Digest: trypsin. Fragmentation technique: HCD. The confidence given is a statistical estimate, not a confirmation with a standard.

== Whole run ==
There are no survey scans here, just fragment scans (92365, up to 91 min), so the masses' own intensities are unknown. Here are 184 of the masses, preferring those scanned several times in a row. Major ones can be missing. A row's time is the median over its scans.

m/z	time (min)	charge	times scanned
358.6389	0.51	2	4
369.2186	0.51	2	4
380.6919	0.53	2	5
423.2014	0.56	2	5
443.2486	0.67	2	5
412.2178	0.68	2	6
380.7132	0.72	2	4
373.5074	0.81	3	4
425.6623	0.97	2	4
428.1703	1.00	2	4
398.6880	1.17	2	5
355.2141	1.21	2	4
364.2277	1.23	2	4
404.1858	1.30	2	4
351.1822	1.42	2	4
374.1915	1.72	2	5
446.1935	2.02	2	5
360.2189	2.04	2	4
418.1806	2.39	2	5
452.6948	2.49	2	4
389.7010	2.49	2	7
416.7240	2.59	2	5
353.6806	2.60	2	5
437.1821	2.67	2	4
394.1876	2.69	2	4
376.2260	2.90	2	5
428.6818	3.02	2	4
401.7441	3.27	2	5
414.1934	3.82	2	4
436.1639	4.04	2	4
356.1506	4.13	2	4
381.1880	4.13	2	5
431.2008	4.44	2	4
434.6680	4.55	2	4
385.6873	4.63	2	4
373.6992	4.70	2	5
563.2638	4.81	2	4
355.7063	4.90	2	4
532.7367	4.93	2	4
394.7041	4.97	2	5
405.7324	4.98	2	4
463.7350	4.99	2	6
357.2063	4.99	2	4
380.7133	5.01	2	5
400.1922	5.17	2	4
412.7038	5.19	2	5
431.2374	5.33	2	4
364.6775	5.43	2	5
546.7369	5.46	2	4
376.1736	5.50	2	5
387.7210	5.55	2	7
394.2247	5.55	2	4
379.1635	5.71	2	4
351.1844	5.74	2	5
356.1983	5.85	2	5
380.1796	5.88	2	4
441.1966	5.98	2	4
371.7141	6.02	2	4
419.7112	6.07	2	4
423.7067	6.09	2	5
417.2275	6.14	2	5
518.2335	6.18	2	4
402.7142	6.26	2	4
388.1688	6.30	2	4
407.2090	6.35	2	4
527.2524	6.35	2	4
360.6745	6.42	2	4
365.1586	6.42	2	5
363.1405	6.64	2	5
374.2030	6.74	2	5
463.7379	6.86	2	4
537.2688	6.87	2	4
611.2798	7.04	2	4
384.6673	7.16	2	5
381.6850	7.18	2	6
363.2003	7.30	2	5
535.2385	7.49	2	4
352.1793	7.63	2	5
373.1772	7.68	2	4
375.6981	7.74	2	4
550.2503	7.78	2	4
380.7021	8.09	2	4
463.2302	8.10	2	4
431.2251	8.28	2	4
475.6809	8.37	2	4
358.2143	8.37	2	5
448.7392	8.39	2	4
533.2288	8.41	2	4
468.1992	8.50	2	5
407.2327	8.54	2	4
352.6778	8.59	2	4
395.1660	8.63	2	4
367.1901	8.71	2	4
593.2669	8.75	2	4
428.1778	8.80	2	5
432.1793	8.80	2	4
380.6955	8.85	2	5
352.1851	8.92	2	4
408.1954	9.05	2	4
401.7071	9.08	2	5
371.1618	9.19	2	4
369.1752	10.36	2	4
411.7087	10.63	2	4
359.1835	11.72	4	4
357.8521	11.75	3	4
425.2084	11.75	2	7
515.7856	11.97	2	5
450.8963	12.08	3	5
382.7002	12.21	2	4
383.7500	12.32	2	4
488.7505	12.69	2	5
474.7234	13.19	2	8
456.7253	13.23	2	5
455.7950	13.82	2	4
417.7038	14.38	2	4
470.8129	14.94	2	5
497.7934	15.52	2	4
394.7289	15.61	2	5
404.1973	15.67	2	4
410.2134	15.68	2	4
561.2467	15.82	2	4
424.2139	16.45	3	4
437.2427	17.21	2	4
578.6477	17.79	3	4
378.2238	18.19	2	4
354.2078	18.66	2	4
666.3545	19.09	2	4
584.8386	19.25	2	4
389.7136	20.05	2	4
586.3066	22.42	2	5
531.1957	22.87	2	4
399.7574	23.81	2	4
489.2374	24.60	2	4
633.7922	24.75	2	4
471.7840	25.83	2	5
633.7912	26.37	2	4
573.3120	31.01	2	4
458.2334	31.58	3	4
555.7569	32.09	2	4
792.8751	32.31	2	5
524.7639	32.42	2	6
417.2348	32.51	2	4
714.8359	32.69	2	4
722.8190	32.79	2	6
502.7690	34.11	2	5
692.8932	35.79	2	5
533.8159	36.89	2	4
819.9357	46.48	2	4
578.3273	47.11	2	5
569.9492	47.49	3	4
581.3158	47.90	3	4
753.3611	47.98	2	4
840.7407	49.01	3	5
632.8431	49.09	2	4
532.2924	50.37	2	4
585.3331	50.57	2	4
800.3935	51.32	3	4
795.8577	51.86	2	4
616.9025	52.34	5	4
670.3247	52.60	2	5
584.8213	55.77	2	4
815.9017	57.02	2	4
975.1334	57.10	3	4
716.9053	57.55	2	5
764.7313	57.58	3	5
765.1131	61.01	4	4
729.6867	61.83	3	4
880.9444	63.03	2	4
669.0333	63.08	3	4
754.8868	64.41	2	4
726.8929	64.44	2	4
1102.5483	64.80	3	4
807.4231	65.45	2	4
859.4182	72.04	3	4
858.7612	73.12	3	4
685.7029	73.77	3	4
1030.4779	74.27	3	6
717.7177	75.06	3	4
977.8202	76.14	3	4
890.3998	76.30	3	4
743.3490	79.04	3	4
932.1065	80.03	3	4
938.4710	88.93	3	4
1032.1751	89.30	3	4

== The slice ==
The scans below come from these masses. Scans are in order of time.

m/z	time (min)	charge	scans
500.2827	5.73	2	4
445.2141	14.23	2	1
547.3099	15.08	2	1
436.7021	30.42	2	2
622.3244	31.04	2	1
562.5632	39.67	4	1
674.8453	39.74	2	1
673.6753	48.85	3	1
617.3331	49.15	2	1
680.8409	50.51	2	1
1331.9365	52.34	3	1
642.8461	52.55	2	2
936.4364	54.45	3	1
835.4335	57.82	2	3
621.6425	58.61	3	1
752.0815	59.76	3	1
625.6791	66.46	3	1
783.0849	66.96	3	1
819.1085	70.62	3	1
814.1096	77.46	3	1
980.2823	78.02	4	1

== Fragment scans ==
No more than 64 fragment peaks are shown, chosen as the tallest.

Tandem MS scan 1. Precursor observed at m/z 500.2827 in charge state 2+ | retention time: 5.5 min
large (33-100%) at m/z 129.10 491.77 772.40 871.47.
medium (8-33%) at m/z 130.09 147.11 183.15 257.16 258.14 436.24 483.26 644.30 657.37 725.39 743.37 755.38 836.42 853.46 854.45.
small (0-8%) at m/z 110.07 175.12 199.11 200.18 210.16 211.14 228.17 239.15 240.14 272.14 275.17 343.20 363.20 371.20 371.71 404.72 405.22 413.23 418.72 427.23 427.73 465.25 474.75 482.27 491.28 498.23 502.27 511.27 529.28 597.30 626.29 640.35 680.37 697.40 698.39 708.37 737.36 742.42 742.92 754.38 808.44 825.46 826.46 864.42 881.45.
Matched peaks:
  129.10 y1-H2O
  130.09 y1-NH3
  147.11 y1
  200.18 a2
  210.16 b2-H2O
  211.14 b2-NH3
  228.17 b2
  257.16 y2-H2O
  258.14 y2-NH3
  272.14 int. DR
  275.17 y2
  343.20 b3
  363.20 b6(2+)
  371.20 int. VDR
  418.72 b7-NH3(2+)
  427.23 b7(2+)
  427.73 y7-NH3(2+)
  436.24 y7(2+)
  482.27 b4-NH3
  483.26 y4-H2O
  491.28 precursor-H2O(2+)
  491.77 precursor-NH3(2+)
  498.23 int. DRPE
  511.27 int. RPEQ
  640.35 y5-NH3
  657.37 y5
  697.40 a6
  708.37 b6-NH3
  725.39 b6
  754.38 y6-H2O
  755.38 y6-NH3
  772.40 y6
  825.46 a7
  836.42 b7-NH3
  853.46 b7
  854.45 y7-NH3
  871.47 y7
Top hit: KVDRPEQK (0.99)

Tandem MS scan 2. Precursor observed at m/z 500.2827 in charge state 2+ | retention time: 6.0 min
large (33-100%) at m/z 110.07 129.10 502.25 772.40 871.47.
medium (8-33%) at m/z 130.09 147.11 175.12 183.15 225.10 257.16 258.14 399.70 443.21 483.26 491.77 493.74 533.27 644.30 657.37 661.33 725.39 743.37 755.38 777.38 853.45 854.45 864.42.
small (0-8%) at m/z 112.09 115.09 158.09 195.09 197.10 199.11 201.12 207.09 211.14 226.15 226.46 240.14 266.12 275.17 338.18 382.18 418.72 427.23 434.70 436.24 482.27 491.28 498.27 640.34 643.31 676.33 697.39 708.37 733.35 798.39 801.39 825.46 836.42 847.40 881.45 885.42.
Same precursor as scan 1. Shared peaks include that scan's b7, b7(2+), y1, y2, y5, y6, y7 and y7(2+).
Matched peaks:
  112.09 imm. R-NH3
  129.10 y1-H2O
  130.09 y1-NH3
  147.11 y1
  211.14 b2-NH3
  257.16 y2-H2O
  258.14 y2-NH3
  275.17 y2
  418.72 b7-NH3(2+)
  427.23 b7(2+)
  436.24 y7(2+)
  482.27 b4-NH3
  483.26 y4-H2O
  491.28 precursor-H2O(2+)
  491.77 precursor-NH3(2+)
  640.34 y5-NH3
  657.37 y5
  708.37 b6-NH3
  725.39 b6
  755.38 y6-NH3
  772.40 y6
  825.46 a7
  836.42 b7-NH3
  853.45 b7
  854.45 y7-NH3
  871.47 y7
Top hit: KVDRPEQK (0.99)

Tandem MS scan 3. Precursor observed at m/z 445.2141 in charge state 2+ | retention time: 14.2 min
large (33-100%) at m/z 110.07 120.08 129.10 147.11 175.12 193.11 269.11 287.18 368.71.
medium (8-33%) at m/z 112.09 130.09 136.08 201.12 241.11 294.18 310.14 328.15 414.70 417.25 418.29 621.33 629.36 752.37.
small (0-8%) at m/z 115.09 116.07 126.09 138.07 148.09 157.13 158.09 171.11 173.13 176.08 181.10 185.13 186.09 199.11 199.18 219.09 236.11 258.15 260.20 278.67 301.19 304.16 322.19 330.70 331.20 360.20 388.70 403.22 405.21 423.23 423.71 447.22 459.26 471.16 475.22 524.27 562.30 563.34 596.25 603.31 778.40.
Matched peaks:
  110.07 imm. H
  120.08 imm. F
  129.10 y1-H2O
  130.09 y1-NH3
  147.11 y1
  241.11 a2
  269.11 b2
  294.18 y2
  310.14 int. PTE-H2O
  328.15 int. PTE
  405.21 y3-H2O
  423.23 y3
  475.22 int. PTEF
  524.27 y4
  596.25 b5
  603.31 y5-H2O
  621.33 y5
  752.37 y6
Top hit: HMPTEFK (0.99)

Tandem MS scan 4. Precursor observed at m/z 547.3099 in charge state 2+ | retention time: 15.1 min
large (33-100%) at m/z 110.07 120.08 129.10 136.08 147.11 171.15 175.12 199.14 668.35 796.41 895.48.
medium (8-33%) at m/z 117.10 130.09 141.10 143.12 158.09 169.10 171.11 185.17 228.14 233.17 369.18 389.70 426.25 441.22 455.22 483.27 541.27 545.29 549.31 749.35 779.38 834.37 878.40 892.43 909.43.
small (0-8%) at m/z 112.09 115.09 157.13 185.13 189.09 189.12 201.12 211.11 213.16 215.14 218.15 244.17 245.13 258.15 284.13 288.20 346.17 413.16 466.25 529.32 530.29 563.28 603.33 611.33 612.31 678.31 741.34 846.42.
Matched peaks:
  112.09 imm. R-NH3
  158.09 y1-NH3
  171.15 a2
  175.12 y1
  199.14 b2
  228.14 int. VQ
  426.25 y4
  466.25 y5-NH3
  483.27 y5
  611.33 y6
  668.35 y7
  779.38 y8-NH3
  796.41 y8
  895.48 y9
Top hit: VVVQGQGPGPR (0.99)

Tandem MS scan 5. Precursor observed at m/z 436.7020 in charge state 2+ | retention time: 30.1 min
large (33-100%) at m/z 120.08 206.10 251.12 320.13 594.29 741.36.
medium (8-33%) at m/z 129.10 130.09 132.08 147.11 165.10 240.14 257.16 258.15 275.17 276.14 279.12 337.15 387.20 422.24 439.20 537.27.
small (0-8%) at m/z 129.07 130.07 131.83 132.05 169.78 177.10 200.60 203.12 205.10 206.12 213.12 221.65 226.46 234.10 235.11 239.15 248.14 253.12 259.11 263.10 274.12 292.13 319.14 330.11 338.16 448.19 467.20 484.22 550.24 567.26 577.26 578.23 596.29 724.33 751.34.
Matched peaks:
  120.08 imm. F
  129.10 y1-H2O
  130.09 y1-NH3
  147.11 y1
  177.10 int. FG-CO
  205.10 int. FG
  235.11 int. DF-CO
  248.14 int. FQ-CO
  251.12 a2
  257.16 y2-H2O
  258.15 y2-NH3
  263.10 int. DF
  275.17 y2
  276.14 int. FQ
  279.12 b2
  320.13 int. FGD
  422.24 y3
  448.19 int. GDFQ
  467.20 int. FGDF
  537.27 y4
  577.26 y5-NH3
  594.29 y5
  724.33 y6-NH3
  741.36 y6
Top hit: MFGDFQK (0.99)

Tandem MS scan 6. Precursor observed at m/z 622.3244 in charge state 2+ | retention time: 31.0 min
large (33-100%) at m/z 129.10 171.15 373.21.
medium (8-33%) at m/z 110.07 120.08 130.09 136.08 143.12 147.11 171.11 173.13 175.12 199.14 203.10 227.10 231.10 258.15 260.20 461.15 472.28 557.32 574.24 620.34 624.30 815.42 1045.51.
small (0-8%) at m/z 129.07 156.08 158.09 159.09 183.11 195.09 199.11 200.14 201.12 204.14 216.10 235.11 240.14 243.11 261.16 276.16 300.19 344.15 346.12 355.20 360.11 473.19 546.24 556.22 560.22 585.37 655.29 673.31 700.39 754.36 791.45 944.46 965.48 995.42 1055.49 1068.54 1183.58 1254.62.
Matched peaks:
  129.10 y1-H2O
  130.09 y1-NH3
  147.11 y1
  171.15 a2
  173.13 int. VT-CO
  183.11 int. VT-H2O
  199.11 int. PE-CO
  199.14 b2
  201.12 int. VT
  203.10 int. TE-CO
  227.10 int. PE
  231.10 int. TE
  258.15 y2-H2O
  276.16 y2
  300.19 b3
  344.15 int. DDI
  346.12 int. TED
  355.20 y3-H2O
  360.11 int. EDD
  373.21 y3
  461.15 int. TEDD
  472.28 y4
  473.19 int. EDDI
  700.39 y6
  754.36 b7-H2O
  815.42 y7
  944.46 y8
  1045.51 y9
Top hit: VVTEDDIVPEK (0.99)

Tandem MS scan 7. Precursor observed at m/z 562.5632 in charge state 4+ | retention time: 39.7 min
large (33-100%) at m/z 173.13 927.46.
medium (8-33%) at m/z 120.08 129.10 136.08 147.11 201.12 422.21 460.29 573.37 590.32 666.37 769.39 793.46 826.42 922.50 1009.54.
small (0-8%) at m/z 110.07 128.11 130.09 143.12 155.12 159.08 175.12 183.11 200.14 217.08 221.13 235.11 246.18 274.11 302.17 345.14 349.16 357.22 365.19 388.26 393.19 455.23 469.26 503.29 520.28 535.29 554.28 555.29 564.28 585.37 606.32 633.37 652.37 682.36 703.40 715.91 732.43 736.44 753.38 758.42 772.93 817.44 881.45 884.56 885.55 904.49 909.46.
Matched peaks:
  129.10 y1-H2O
  130.09 y1-NH3
  136.08 imm. Y
  147.11 y1
  246.18 y2
  357.22 b3
  388.26 y4
  503.29 y5
  520.28 b4
  590.32 y6
  633.37 b5
  666.37 b12(2+)
  703.40 y7
  715.91 b13(2+)
  732.43 b6
  758.42 y15(2+)
  772.93 b14(2+)
  817.44 y8
Top hit: KLDYLVSSRPTAVNLSDAAVK (0.99)

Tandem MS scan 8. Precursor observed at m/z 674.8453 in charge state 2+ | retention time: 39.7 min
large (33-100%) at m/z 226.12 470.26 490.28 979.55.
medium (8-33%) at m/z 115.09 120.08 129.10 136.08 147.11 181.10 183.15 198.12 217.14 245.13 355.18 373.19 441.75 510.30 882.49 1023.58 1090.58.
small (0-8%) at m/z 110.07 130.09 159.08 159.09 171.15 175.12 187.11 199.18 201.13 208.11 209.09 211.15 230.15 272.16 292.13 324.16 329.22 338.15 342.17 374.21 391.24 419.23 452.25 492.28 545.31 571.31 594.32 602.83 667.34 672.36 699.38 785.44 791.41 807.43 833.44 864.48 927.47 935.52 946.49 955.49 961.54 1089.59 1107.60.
Matched peaks:
  129.10 y1-H2O
  130.09 y1-NH3
  136.08 imm. Y
  147.11 y1
  159.08 b2
  272.16 b3
  391.24 y3-H2O
  492.28 y4-H2O
  510.30 y4
  946.49 y8
Top hit: SALMTTAYTVYK (0.90)

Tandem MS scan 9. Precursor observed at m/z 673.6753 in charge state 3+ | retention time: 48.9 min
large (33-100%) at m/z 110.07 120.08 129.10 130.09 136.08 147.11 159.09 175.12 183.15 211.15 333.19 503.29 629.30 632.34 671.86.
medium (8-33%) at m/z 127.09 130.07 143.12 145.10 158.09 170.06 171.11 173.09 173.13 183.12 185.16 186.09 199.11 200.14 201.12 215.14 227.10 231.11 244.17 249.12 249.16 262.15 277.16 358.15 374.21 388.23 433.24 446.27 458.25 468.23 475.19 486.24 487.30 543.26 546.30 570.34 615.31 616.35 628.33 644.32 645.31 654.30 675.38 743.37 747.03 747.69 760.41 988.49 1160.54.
Matched peaks:
  136.08 imm. Y
  145.10 a2
  158.09 y1-NH3
  173.09 b2
  175.12 y1
  262.15 y2
  333.19 y3
  374.21 int. PIY
  446.27 y4
  486.24 y10-NH3(2+)
  503.29 y5
  543.26 y11-H2O(2+)
  546.30 b5
  615.31 y6-NH3
  632.34 y6
  743.37 y7-NH3
  760.41 y7
  988.49 y10
  1160.54 y12
Top hit: TAPIYITVGDGGNQEGLASR (0.99)

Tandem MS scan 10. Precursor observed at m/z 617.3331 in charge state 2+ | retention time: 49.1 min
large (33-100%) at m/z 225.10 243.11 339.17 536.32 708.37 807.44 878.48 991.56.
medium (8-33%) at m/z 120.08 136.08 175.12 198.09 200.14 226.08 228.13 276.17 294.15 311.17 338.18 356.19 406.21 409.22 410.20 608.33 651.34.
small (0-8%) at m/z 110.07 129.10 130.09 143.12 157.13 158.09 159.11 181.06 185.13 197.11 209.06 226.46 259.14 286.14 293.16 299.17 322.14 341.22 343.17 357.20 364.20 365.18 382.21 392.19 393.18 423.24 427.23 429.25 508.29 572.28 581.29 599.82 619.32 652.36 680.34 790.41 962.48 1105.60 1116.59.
Matched peaks:
  120.08 imm. F
  157.13 int. LA-CO
  158.09 y1-NH3
  175.12 y1
  185.13 int. LA
  200.14 int. NL-CO
  225.10 b2-H2O
  226.08 b2-NH3
  228.13 int. NL
  243.11 b2
  259.14 y2-NH3
  276.17 y2
  286.14 int. GDI
  299.17 int. NLA
  338.18 b3-H2O
  339.17 b3-NH3
  341.22 int. LAVG
  356.19 b3
  406.21 y3-NH3
  409.22 b4-H2O
  410.20 b4-NH3
  423.24 y3
  427.23 b4
  508.29 b5-H2O
  536.32 y4
  608.33 precursor-H2O(2+)
  651.34 y5
  680.34 b7-H2O
  708.37 y6
  790.41 y7-NH3
  807.44 y7
  878.48 y8
  991.56 y9
  1105.60 y10
Top hit: QNLAVGDIFTR (0.99)

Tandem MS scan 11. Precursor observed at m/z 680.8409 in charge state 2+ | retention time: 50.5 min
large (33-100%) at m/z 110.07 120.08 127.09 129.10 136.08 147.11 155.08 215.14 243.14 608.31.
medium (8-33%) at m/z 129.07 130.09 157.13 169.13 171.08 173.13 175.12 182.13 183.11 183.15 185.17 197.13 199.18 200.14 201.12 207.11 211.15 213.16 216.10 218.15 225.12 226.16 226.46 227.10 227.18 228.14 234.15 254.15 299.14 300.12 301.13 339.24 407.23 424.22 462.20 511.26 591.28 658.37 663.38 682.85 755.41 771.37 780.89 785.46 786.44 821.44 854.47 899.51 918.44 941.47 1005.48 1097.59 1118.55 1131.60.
Matched peaks:
  120.08 imm. F
  129.10 y1-H2O
  130.09 y1-NH3
  136.08 imm. Y
  147.11 y1
  215.14 a2
  225.12 b2-H2O
  243.14 b2
  299.14 int. PSN
  424.22 y3
  462.20 int. YPSN
  511.26 y4
  591.28 y5-NH3
  608.31 y5
  771.37 y6
  918.44 y7
  1005.48 y8
  1118.55 y9
Top hit: EILSFYPSNYK (0.99)

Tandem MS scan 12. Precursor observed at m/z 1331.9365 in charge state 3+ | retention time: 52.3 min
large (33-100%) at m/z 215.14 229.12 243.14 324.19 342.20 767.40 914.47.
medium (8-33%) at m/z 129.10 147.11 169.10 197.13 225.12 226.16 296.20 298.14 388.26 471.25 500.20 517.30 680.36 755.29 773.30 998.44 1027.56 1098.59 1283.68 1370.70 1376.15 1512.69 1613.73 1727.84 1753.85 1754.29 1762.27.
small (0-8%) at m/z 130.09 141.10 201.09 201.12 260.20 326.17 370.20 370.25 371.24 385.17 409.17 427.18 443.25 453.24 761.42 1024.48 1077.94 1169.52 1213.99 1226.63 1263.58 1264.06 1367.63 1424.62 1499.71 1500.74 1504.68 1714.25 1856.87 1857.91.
Matched peaks:
  129.10 y1-H2O
  130.09 y1-NH3
  141.10 int. PA-CO
  147.11 y1
  169.10 int. PA
  201.09 int. AE
  201.12 int. VE-CO
  215.14 a2
  225.12 b2-H2O
  226.16 int. PK
  229.12 int. VE
  243.14 b2
  260.20 y2
  298.14 int. EPA
  324.19 b3-H2O
  326.17 int. VEP
  342.20 b3
  370.25 y3-H2O
  385.17 int. PAES
  388.26 y3
  427.18 int. EPAE
  443.25 a4
  453.24 b4-H2O
  471.25 b4
  500.20 int. PAESN(deam)
  517.30 y4
  680.36 y5
  767.40 y6
  914.47 y7
  1027.56 y8
  1098.59 y9
  1263.58 y23(2+)
  1283.68 y11
  1367.63 y25-NH3(2+)
  1370.70 y12
  1376.15 y25(2+)
  1512.69 y28(2+)
  1613.73 y30(2+)
  1727.84 y16
  1856.87 y17
Top hit: EIVEPAESN(deam)GSEPKPEAEQDEGGNESGQAIFSYEQLK (0.90)

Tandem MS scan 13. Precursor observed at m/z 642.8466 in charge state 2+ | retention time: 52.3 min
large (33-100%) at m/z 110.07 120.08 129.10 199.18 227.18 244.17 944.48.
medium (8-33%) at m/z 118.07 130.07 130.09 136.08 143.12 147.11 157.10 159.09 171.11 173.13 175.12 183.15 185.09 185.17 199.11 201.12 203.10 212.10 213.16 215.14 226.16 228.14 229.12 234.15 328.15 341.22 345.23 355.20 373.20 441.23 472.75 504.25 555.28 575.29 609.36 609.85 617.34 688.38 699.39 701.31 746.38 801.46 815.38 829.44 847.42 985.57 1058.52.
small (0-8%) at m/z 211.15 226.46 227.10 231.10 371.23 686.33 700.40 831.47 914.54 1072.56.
Matched peaks:
  129.10 y1-H2O
  130.09 y1-NH3
  147.11 y1
  171.11 int. PT-CO
  199.11 int. PT
  199.18 a2
  203.10 int. TE-CO
  212.10 int. NP
  226.16 y2-H2O
  227.10 int. EP
  227.18 b2
  228.14 int. LN
  231.10 int. TE
  244.17 y2
  328.15 int. PTE
  341.22 b3
  355.20 y3-H2O
  441.23 int. PTEL
  472.75 y8(2+)
  504.25 y4
  617.34 y5
  746.38 y6
  847.42 y7
  944.48 y8
  1058.52 y9
Top hit: LLNPTELMEPK (0.99)

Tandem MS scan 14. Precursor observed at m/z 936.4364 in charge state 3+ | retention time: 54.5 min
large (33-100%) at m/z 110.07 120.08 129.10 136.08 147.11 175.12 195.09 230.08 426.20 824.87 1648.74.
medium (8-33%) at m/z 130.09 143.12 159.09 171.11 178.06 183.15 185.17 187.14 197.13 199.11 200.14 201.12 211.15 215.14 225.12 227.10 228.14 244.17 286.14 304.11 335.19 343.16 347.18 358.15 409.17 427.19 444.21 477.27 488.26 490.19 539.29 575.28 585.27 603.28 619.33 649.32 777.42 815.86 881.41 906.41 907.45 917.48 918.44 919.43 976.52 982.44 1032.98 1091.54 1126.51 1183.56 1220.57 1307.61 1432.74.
Matched peaks:
  129.10 y1-H2O
  130.09 y1-NH3
  147.11 y1
  159.09 y3-H2O(2+)
  230.08 b2
  304.11 int. TSD
  335.19 y3
  343.16 b3
  426.20 b4-H2O
  444.21 b4
  477.27 y5
  488.26 int. LWTS
  539.29 b5-H2O
  649.32 y7
  777.42 y8
  815.86 y16-H2O(2+)
  824.87 y16(2+)
  881.41 y17(2+)
  976.52 y10
  982.44 y19(2+)
  1032.98 y20(2+)
  1091.54 y11
  1220.57 y12
  1307.61 y13
  1648.74 y16
Top hit: DNLTLWTSDIPEDSEDAQKGDAATSK (0.99)

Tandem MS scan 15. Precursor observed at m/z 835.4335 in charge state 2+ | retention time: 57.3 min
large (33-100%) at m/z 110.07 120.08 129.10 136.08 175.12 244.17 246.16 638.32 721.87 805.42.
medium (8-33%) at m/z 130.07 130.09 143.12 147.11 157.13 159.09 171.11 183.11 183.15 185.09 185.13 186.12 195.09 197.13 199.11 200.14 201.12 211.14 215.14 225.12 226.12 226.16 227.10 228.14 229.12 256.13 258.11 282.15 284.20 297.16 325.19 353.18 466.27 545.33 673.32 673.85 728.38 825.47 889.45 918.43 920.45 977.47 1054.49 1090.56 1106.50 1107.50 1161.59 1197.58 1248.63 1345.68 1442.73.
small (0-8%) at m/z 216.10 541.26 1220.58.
Matched peaks:
  120.08 imm. F
  143.12 int. IG-CO
  157.13 int. AI-CO
  171.11 int. IG
  175.12 y1
  183.11 int. SI-H2O
  183.15 int. LP-CO
  185.09 int. PS
  185.13 int. AI
  200.14 a2
  201.12 int. SI
  211.14 int. LP
  228.14 b2
  246.16 y2
  256.13 int. PSA
  282.15 int. PPS
  325.19 b3
  353.18 int. PPSA
  541.26 int. PSAIGD
  721.87 y14(2+)
  805.42 y7
  920.45 y8
  977.47 y9
  1090.56 y10
  1161.59 y11
  1248.63 y12
  1345.68 y13
  1442.73 y14
Top hit: NLPPSAIGDPSIFDAR (0.99)

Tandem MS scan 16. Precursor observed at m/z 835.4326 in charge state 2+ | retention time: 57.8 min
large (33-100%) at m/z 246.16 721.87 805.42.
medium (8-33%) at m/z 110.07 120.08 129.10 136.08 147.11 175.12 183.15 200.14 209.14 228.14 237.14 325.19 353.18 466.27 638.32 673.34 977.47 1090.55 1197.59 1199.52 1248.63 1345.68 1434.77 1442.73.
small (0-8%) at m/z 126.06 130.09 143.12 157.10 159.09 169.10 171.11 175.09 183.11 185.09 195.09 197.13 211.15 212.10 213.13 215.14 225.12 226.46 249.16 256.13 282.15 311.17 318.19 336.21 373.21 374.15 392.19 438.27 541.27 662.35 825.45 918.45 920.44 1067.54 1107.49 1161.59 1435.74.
Same precursor as scan 15. Recurring here: scan 15's y7, y8, y9, y11, y12, y13, y14 and y14(2+).
Matched peaks:
  120.08 imm. F
  143.12 int. IG-CO
  157.10 int. PS-CO
  171.11 int. IG
  175.12 y1
  183.15 int. LP-CO
  185.09 int. PS
  200.14 a2
  211.15 int. LP
  228.14 b2
  246.16 y2
  282.15 int. PPS
  325.19 b3
  466.27 int. PPSAI
  541.27 int. PSAIGD
  673.34 y13(2+)
  721.87 y14(2+)
  805.42 y7
  920.44 y8
  977.47 y9
  1161.59 y11
  1248.63 y12
  1345.68 y13
  1442.73 y14
Top hit: NLPPSAIGDPSIFDAR (0.99)

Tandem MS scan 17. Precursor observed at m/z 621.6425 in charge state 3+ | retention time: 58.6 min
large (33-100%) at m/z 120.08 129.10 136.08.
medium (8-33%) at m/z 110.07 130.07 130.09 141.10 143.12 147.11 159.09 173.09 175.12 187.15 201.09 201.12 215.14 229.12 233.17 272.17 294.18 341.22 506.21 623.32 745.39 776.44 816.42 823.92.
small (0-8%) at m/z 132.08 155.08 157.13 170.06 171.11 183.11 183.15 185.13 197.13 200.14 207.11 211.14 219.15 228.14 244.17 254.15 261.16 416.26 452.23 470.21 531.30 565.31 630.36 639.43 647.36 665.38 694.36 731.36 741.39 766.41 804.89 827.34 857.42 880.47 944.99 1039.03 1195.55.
Matched peaks:
  120.08 imm. F
  175.12 y1
  219.15 a2
  416.26 y3
  531.30 y4
  630.36 y5
  745.39 y6
  816.42 y7
Top hit: FVNLTEDEVADVDQLR (0.90)

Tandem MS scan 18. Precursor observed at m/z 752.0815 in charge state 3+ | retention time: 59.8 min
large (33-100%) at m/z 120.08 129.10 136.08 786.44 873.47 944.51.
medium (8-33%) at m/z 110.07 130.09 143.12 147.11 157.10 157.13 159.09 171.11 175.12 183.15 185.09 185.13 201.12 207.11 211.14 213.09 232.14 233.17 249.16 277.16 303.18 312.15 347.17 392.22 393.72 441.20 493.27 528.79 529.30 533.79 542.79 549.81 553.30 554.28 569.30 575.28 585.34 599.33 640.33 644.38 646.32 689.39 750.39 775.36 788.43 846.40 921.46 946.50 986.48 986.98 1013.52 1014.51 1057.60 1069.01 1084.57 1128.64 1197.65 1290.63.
Matched peaks:
  120.08 imm. F
  129.10 y1-H2O
  130.09 y1-NH3
  147.11 y1
  157.10 int. P(ox)A-CO
  157.13 int. LA-CO
  183.15 a2
  185.09 int. P(ox)A
  185.13 int. LA
  201.12 int. SL
  211.14 b2
  213.09 int. PD
  392.22 y4
  393.72 y8(2+)
  441.20 int. PDVE
  529.30 y11(2+)
  553.30 int. PPSLAS
  554.28 b5
  599.33 b11(2+)
  689.39 y7
  786.44 y8
  873.47 y9
  944.51 y10
  1057.60 y11
  1128.64 y12
  1197.65 b11
Top hit: IPDVEKP(ox)AFLAIASPPSLASSK (0.70) or another sequence or form (0.30)

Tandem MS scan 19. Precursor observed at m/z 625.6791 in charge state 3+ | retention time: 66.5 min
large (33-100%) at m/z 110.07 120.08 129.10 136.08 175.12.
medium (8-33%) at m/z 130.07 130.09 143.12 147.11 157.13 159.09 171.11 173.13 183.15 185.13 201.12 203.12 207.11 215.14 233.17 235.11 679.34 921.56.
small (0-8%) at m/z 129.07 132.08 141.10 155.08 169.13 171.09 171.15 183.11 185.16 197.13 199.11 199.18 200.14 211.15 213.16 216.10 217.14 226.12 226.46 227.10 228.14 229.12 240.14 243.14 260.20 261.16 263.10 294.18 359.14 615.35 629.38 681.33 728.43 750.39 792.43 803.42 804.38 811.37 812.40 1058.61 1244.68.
Matched peaks: no ion series assigned
Top hit: unidentified

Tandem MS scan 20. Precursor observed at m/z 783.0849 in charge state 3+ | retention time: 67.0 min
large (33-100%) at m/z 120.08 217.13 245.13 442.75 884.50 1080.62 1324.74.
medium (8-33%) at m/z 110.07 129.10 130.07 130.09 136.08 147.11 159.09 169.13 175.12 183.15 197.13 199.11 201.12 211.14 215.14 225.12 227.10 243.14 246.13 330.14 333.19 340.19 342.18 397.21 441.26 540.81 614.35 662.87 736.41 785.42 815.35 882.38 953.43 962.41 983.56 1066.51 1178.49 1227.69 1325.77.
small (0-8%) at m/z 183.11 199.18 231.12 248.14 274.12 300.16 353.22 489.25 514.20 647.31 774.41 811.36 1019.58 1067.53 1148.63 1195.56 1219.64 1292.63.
Matched peaks:
  120.08 imm. F
  129.10 y1-H2O
  130.09 y1-NH3
  147.11 y1
  201.12 a2
  1219.64 y11
Top hit: EVPVEAVFQKDEMVDIIGVTK isolated at M+1 (0.45) or VTSISLAGSRGTPAYRHNSMIK isolated at M+1 (0.15) or another sequence or form (0.40)

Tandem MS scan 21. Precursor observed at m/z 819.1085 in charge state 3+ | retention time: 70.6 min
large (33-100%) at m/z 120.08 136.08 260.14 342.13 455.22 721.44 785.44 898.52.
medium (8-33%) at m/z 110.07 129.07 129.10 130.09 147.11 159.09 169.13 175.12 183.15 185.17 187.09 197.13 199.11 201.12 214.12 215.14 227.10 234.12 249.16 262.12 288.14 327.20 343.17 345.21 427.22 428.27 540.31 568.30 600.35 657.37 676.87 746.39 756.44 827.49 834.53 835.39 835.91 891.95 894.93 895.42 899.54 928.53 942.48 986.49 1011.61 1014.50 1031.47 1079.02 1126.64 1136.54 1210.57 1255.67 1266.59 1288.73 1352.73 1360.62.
Matched peaks:
  120.08 imm. F
  175.12 y1
  214.12 b3
  327.20 b4
  428.27 y4-H2O
  600.35 y6
  657.37 y7
  756.44 y8
  827.49 y9
  928.53 y10
Top hit: AAALPFTPGM(ox)EAVGVVTAVGPGLTGR (0.90)

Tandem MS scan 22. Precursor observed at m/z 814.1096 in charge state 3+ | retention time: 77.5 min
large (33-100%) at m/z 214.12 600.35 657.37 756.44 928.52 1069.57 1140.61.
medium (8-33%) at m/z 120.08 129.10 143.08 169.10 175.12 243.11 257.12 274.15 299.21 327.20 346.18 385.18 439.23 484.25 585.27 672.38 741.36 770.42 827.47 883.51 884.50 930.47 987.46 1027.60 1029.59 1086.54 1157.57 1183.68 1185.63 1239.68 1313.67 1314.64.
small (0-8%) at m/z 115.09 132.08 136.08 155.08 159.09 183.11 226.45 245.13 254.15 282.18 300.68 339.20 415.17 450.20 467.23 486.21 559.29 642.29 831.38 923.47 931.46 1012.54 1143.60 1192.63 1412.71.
Matched peaks:
  115.09 a2
  120.08 imm. F
  143.08 b2
  155.08 int. PG
  175.12 y1
  214.12 b3
  245.13 int. PF
  254.15 int. VGP
  282.18 int. ALP
  299.21 a4
  300.68 y6(2+)
  327.20 b4
  346.18 int. PFT
  415.17 int. PGME
  486.21 int. PGMEA
  600.35 y6
  657.37 y7
  672.38 b7
  756.44 y8
  827.47 y9
  928.52 y10
  1027.60 y11
  1086.54 b11
  1140.61 y24-NH3(2+)
  1157.57 b12
  1183.68 y13
  1313.67 b14
  1412.71 b15
Top hit: AAALPFTPGMEAVGVVTAVGPGLTGR isolated at M+1 (0.99)

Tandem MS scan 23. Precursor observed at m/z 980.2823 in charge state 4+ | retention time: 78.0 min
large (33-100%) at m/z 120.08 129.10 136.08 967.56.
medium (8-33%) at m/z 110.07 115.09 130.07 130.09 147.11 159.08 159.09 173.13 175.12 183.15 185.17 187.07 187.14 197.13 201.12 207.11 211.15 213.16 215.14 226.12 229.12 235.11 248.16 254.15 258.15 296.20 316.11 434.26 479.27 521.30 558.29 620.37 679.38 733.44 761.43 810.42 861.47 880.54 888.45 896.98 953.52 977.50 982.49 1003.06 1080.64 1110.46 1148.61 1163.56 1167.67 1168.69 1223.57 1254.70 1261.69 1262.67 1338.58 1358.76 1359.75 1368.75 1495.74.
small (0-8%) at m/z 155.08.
Matched peaks:
  110.07 imm. H
  120.08 imm. F
  129.10 y1-H2O
  130.09 y1-NH3
  136.08 imm. Y
  147.11 y1
  187.14 a2
  197.13 b2-H2O
  215.14 b2
  296.20 b3-H2O
  810.42 b15-H2O(2+)
  861.47 y8
  896.98 y17(2+)
  953.52 y18(2+)
  1003.06 y19(2+)
  1148.61 b10
  1261.69 b11
  1358.76 y13
Top hit: ITVYTTRPDTIFGATYLVLAPEHPILSSVLSEAQSK (0.90)
Looks chimeric with: FSGSDEEKTEIDSFNSSLFSLVSSVTK (3+, m/z 980.81): b2 235.11, y2 248.16, y4 434.26, y5 521.30, y6 620.37, y9 967.56, y10 1080.64, b10 1110.46, y11 1167.67, y12 1254.70, b12 1338.58, y13 1368.75

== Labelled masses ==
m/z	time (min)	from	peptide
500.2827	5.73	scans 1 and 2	KVDRPEQK
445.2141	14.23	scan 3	HMPTEFK
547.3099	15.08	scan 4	VVVQGQGPGPR
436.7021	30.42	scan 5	MFGDFQK
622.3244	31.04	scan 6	VVTEDDIVPEK
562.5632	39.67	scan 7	KLDYLVSSRPTAVNLSDAAVK
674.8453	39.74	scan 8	SALMTTAYTVYK
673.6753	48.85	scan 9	TAPIYITVGDGGNQEGLASR
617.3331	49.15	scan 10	QNLAVGDIFTR
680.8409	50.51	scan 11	EILSFYPSNYK
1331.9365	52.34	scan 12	EIVEPAESN(deam)GSEPKPEAEQDEGGNESGQAIFSYEQLK
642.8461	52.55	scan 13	LLNPTELMEPK
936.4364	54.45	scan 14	DNLTLWTSDIPEDSEDAQKGDAATSK
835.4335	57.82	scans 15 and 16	NLPPSAIGDPSIFDAR
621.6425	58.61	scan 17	FVNLTEDEVADVDQLR
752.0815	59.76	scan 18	IPDVEKP(ox)AFLAIASPPSLASSK (uncertain)
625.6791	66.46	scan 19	no label
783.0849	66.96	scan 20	EVPVEAVFQKDEMVDIIGVTK isolated at M+1 (only a guess)
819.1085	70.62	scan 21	AAALPFTPGM(ox)EAVGVVTAVGPGLTGR
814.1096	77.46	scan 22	AAALPFTPGMEAVGVVTAVGPGLTGR isolated at M+1
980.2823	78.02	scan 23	ITVYTTRPDTIFGATYLVLAPEHPILSSVLSEAQSK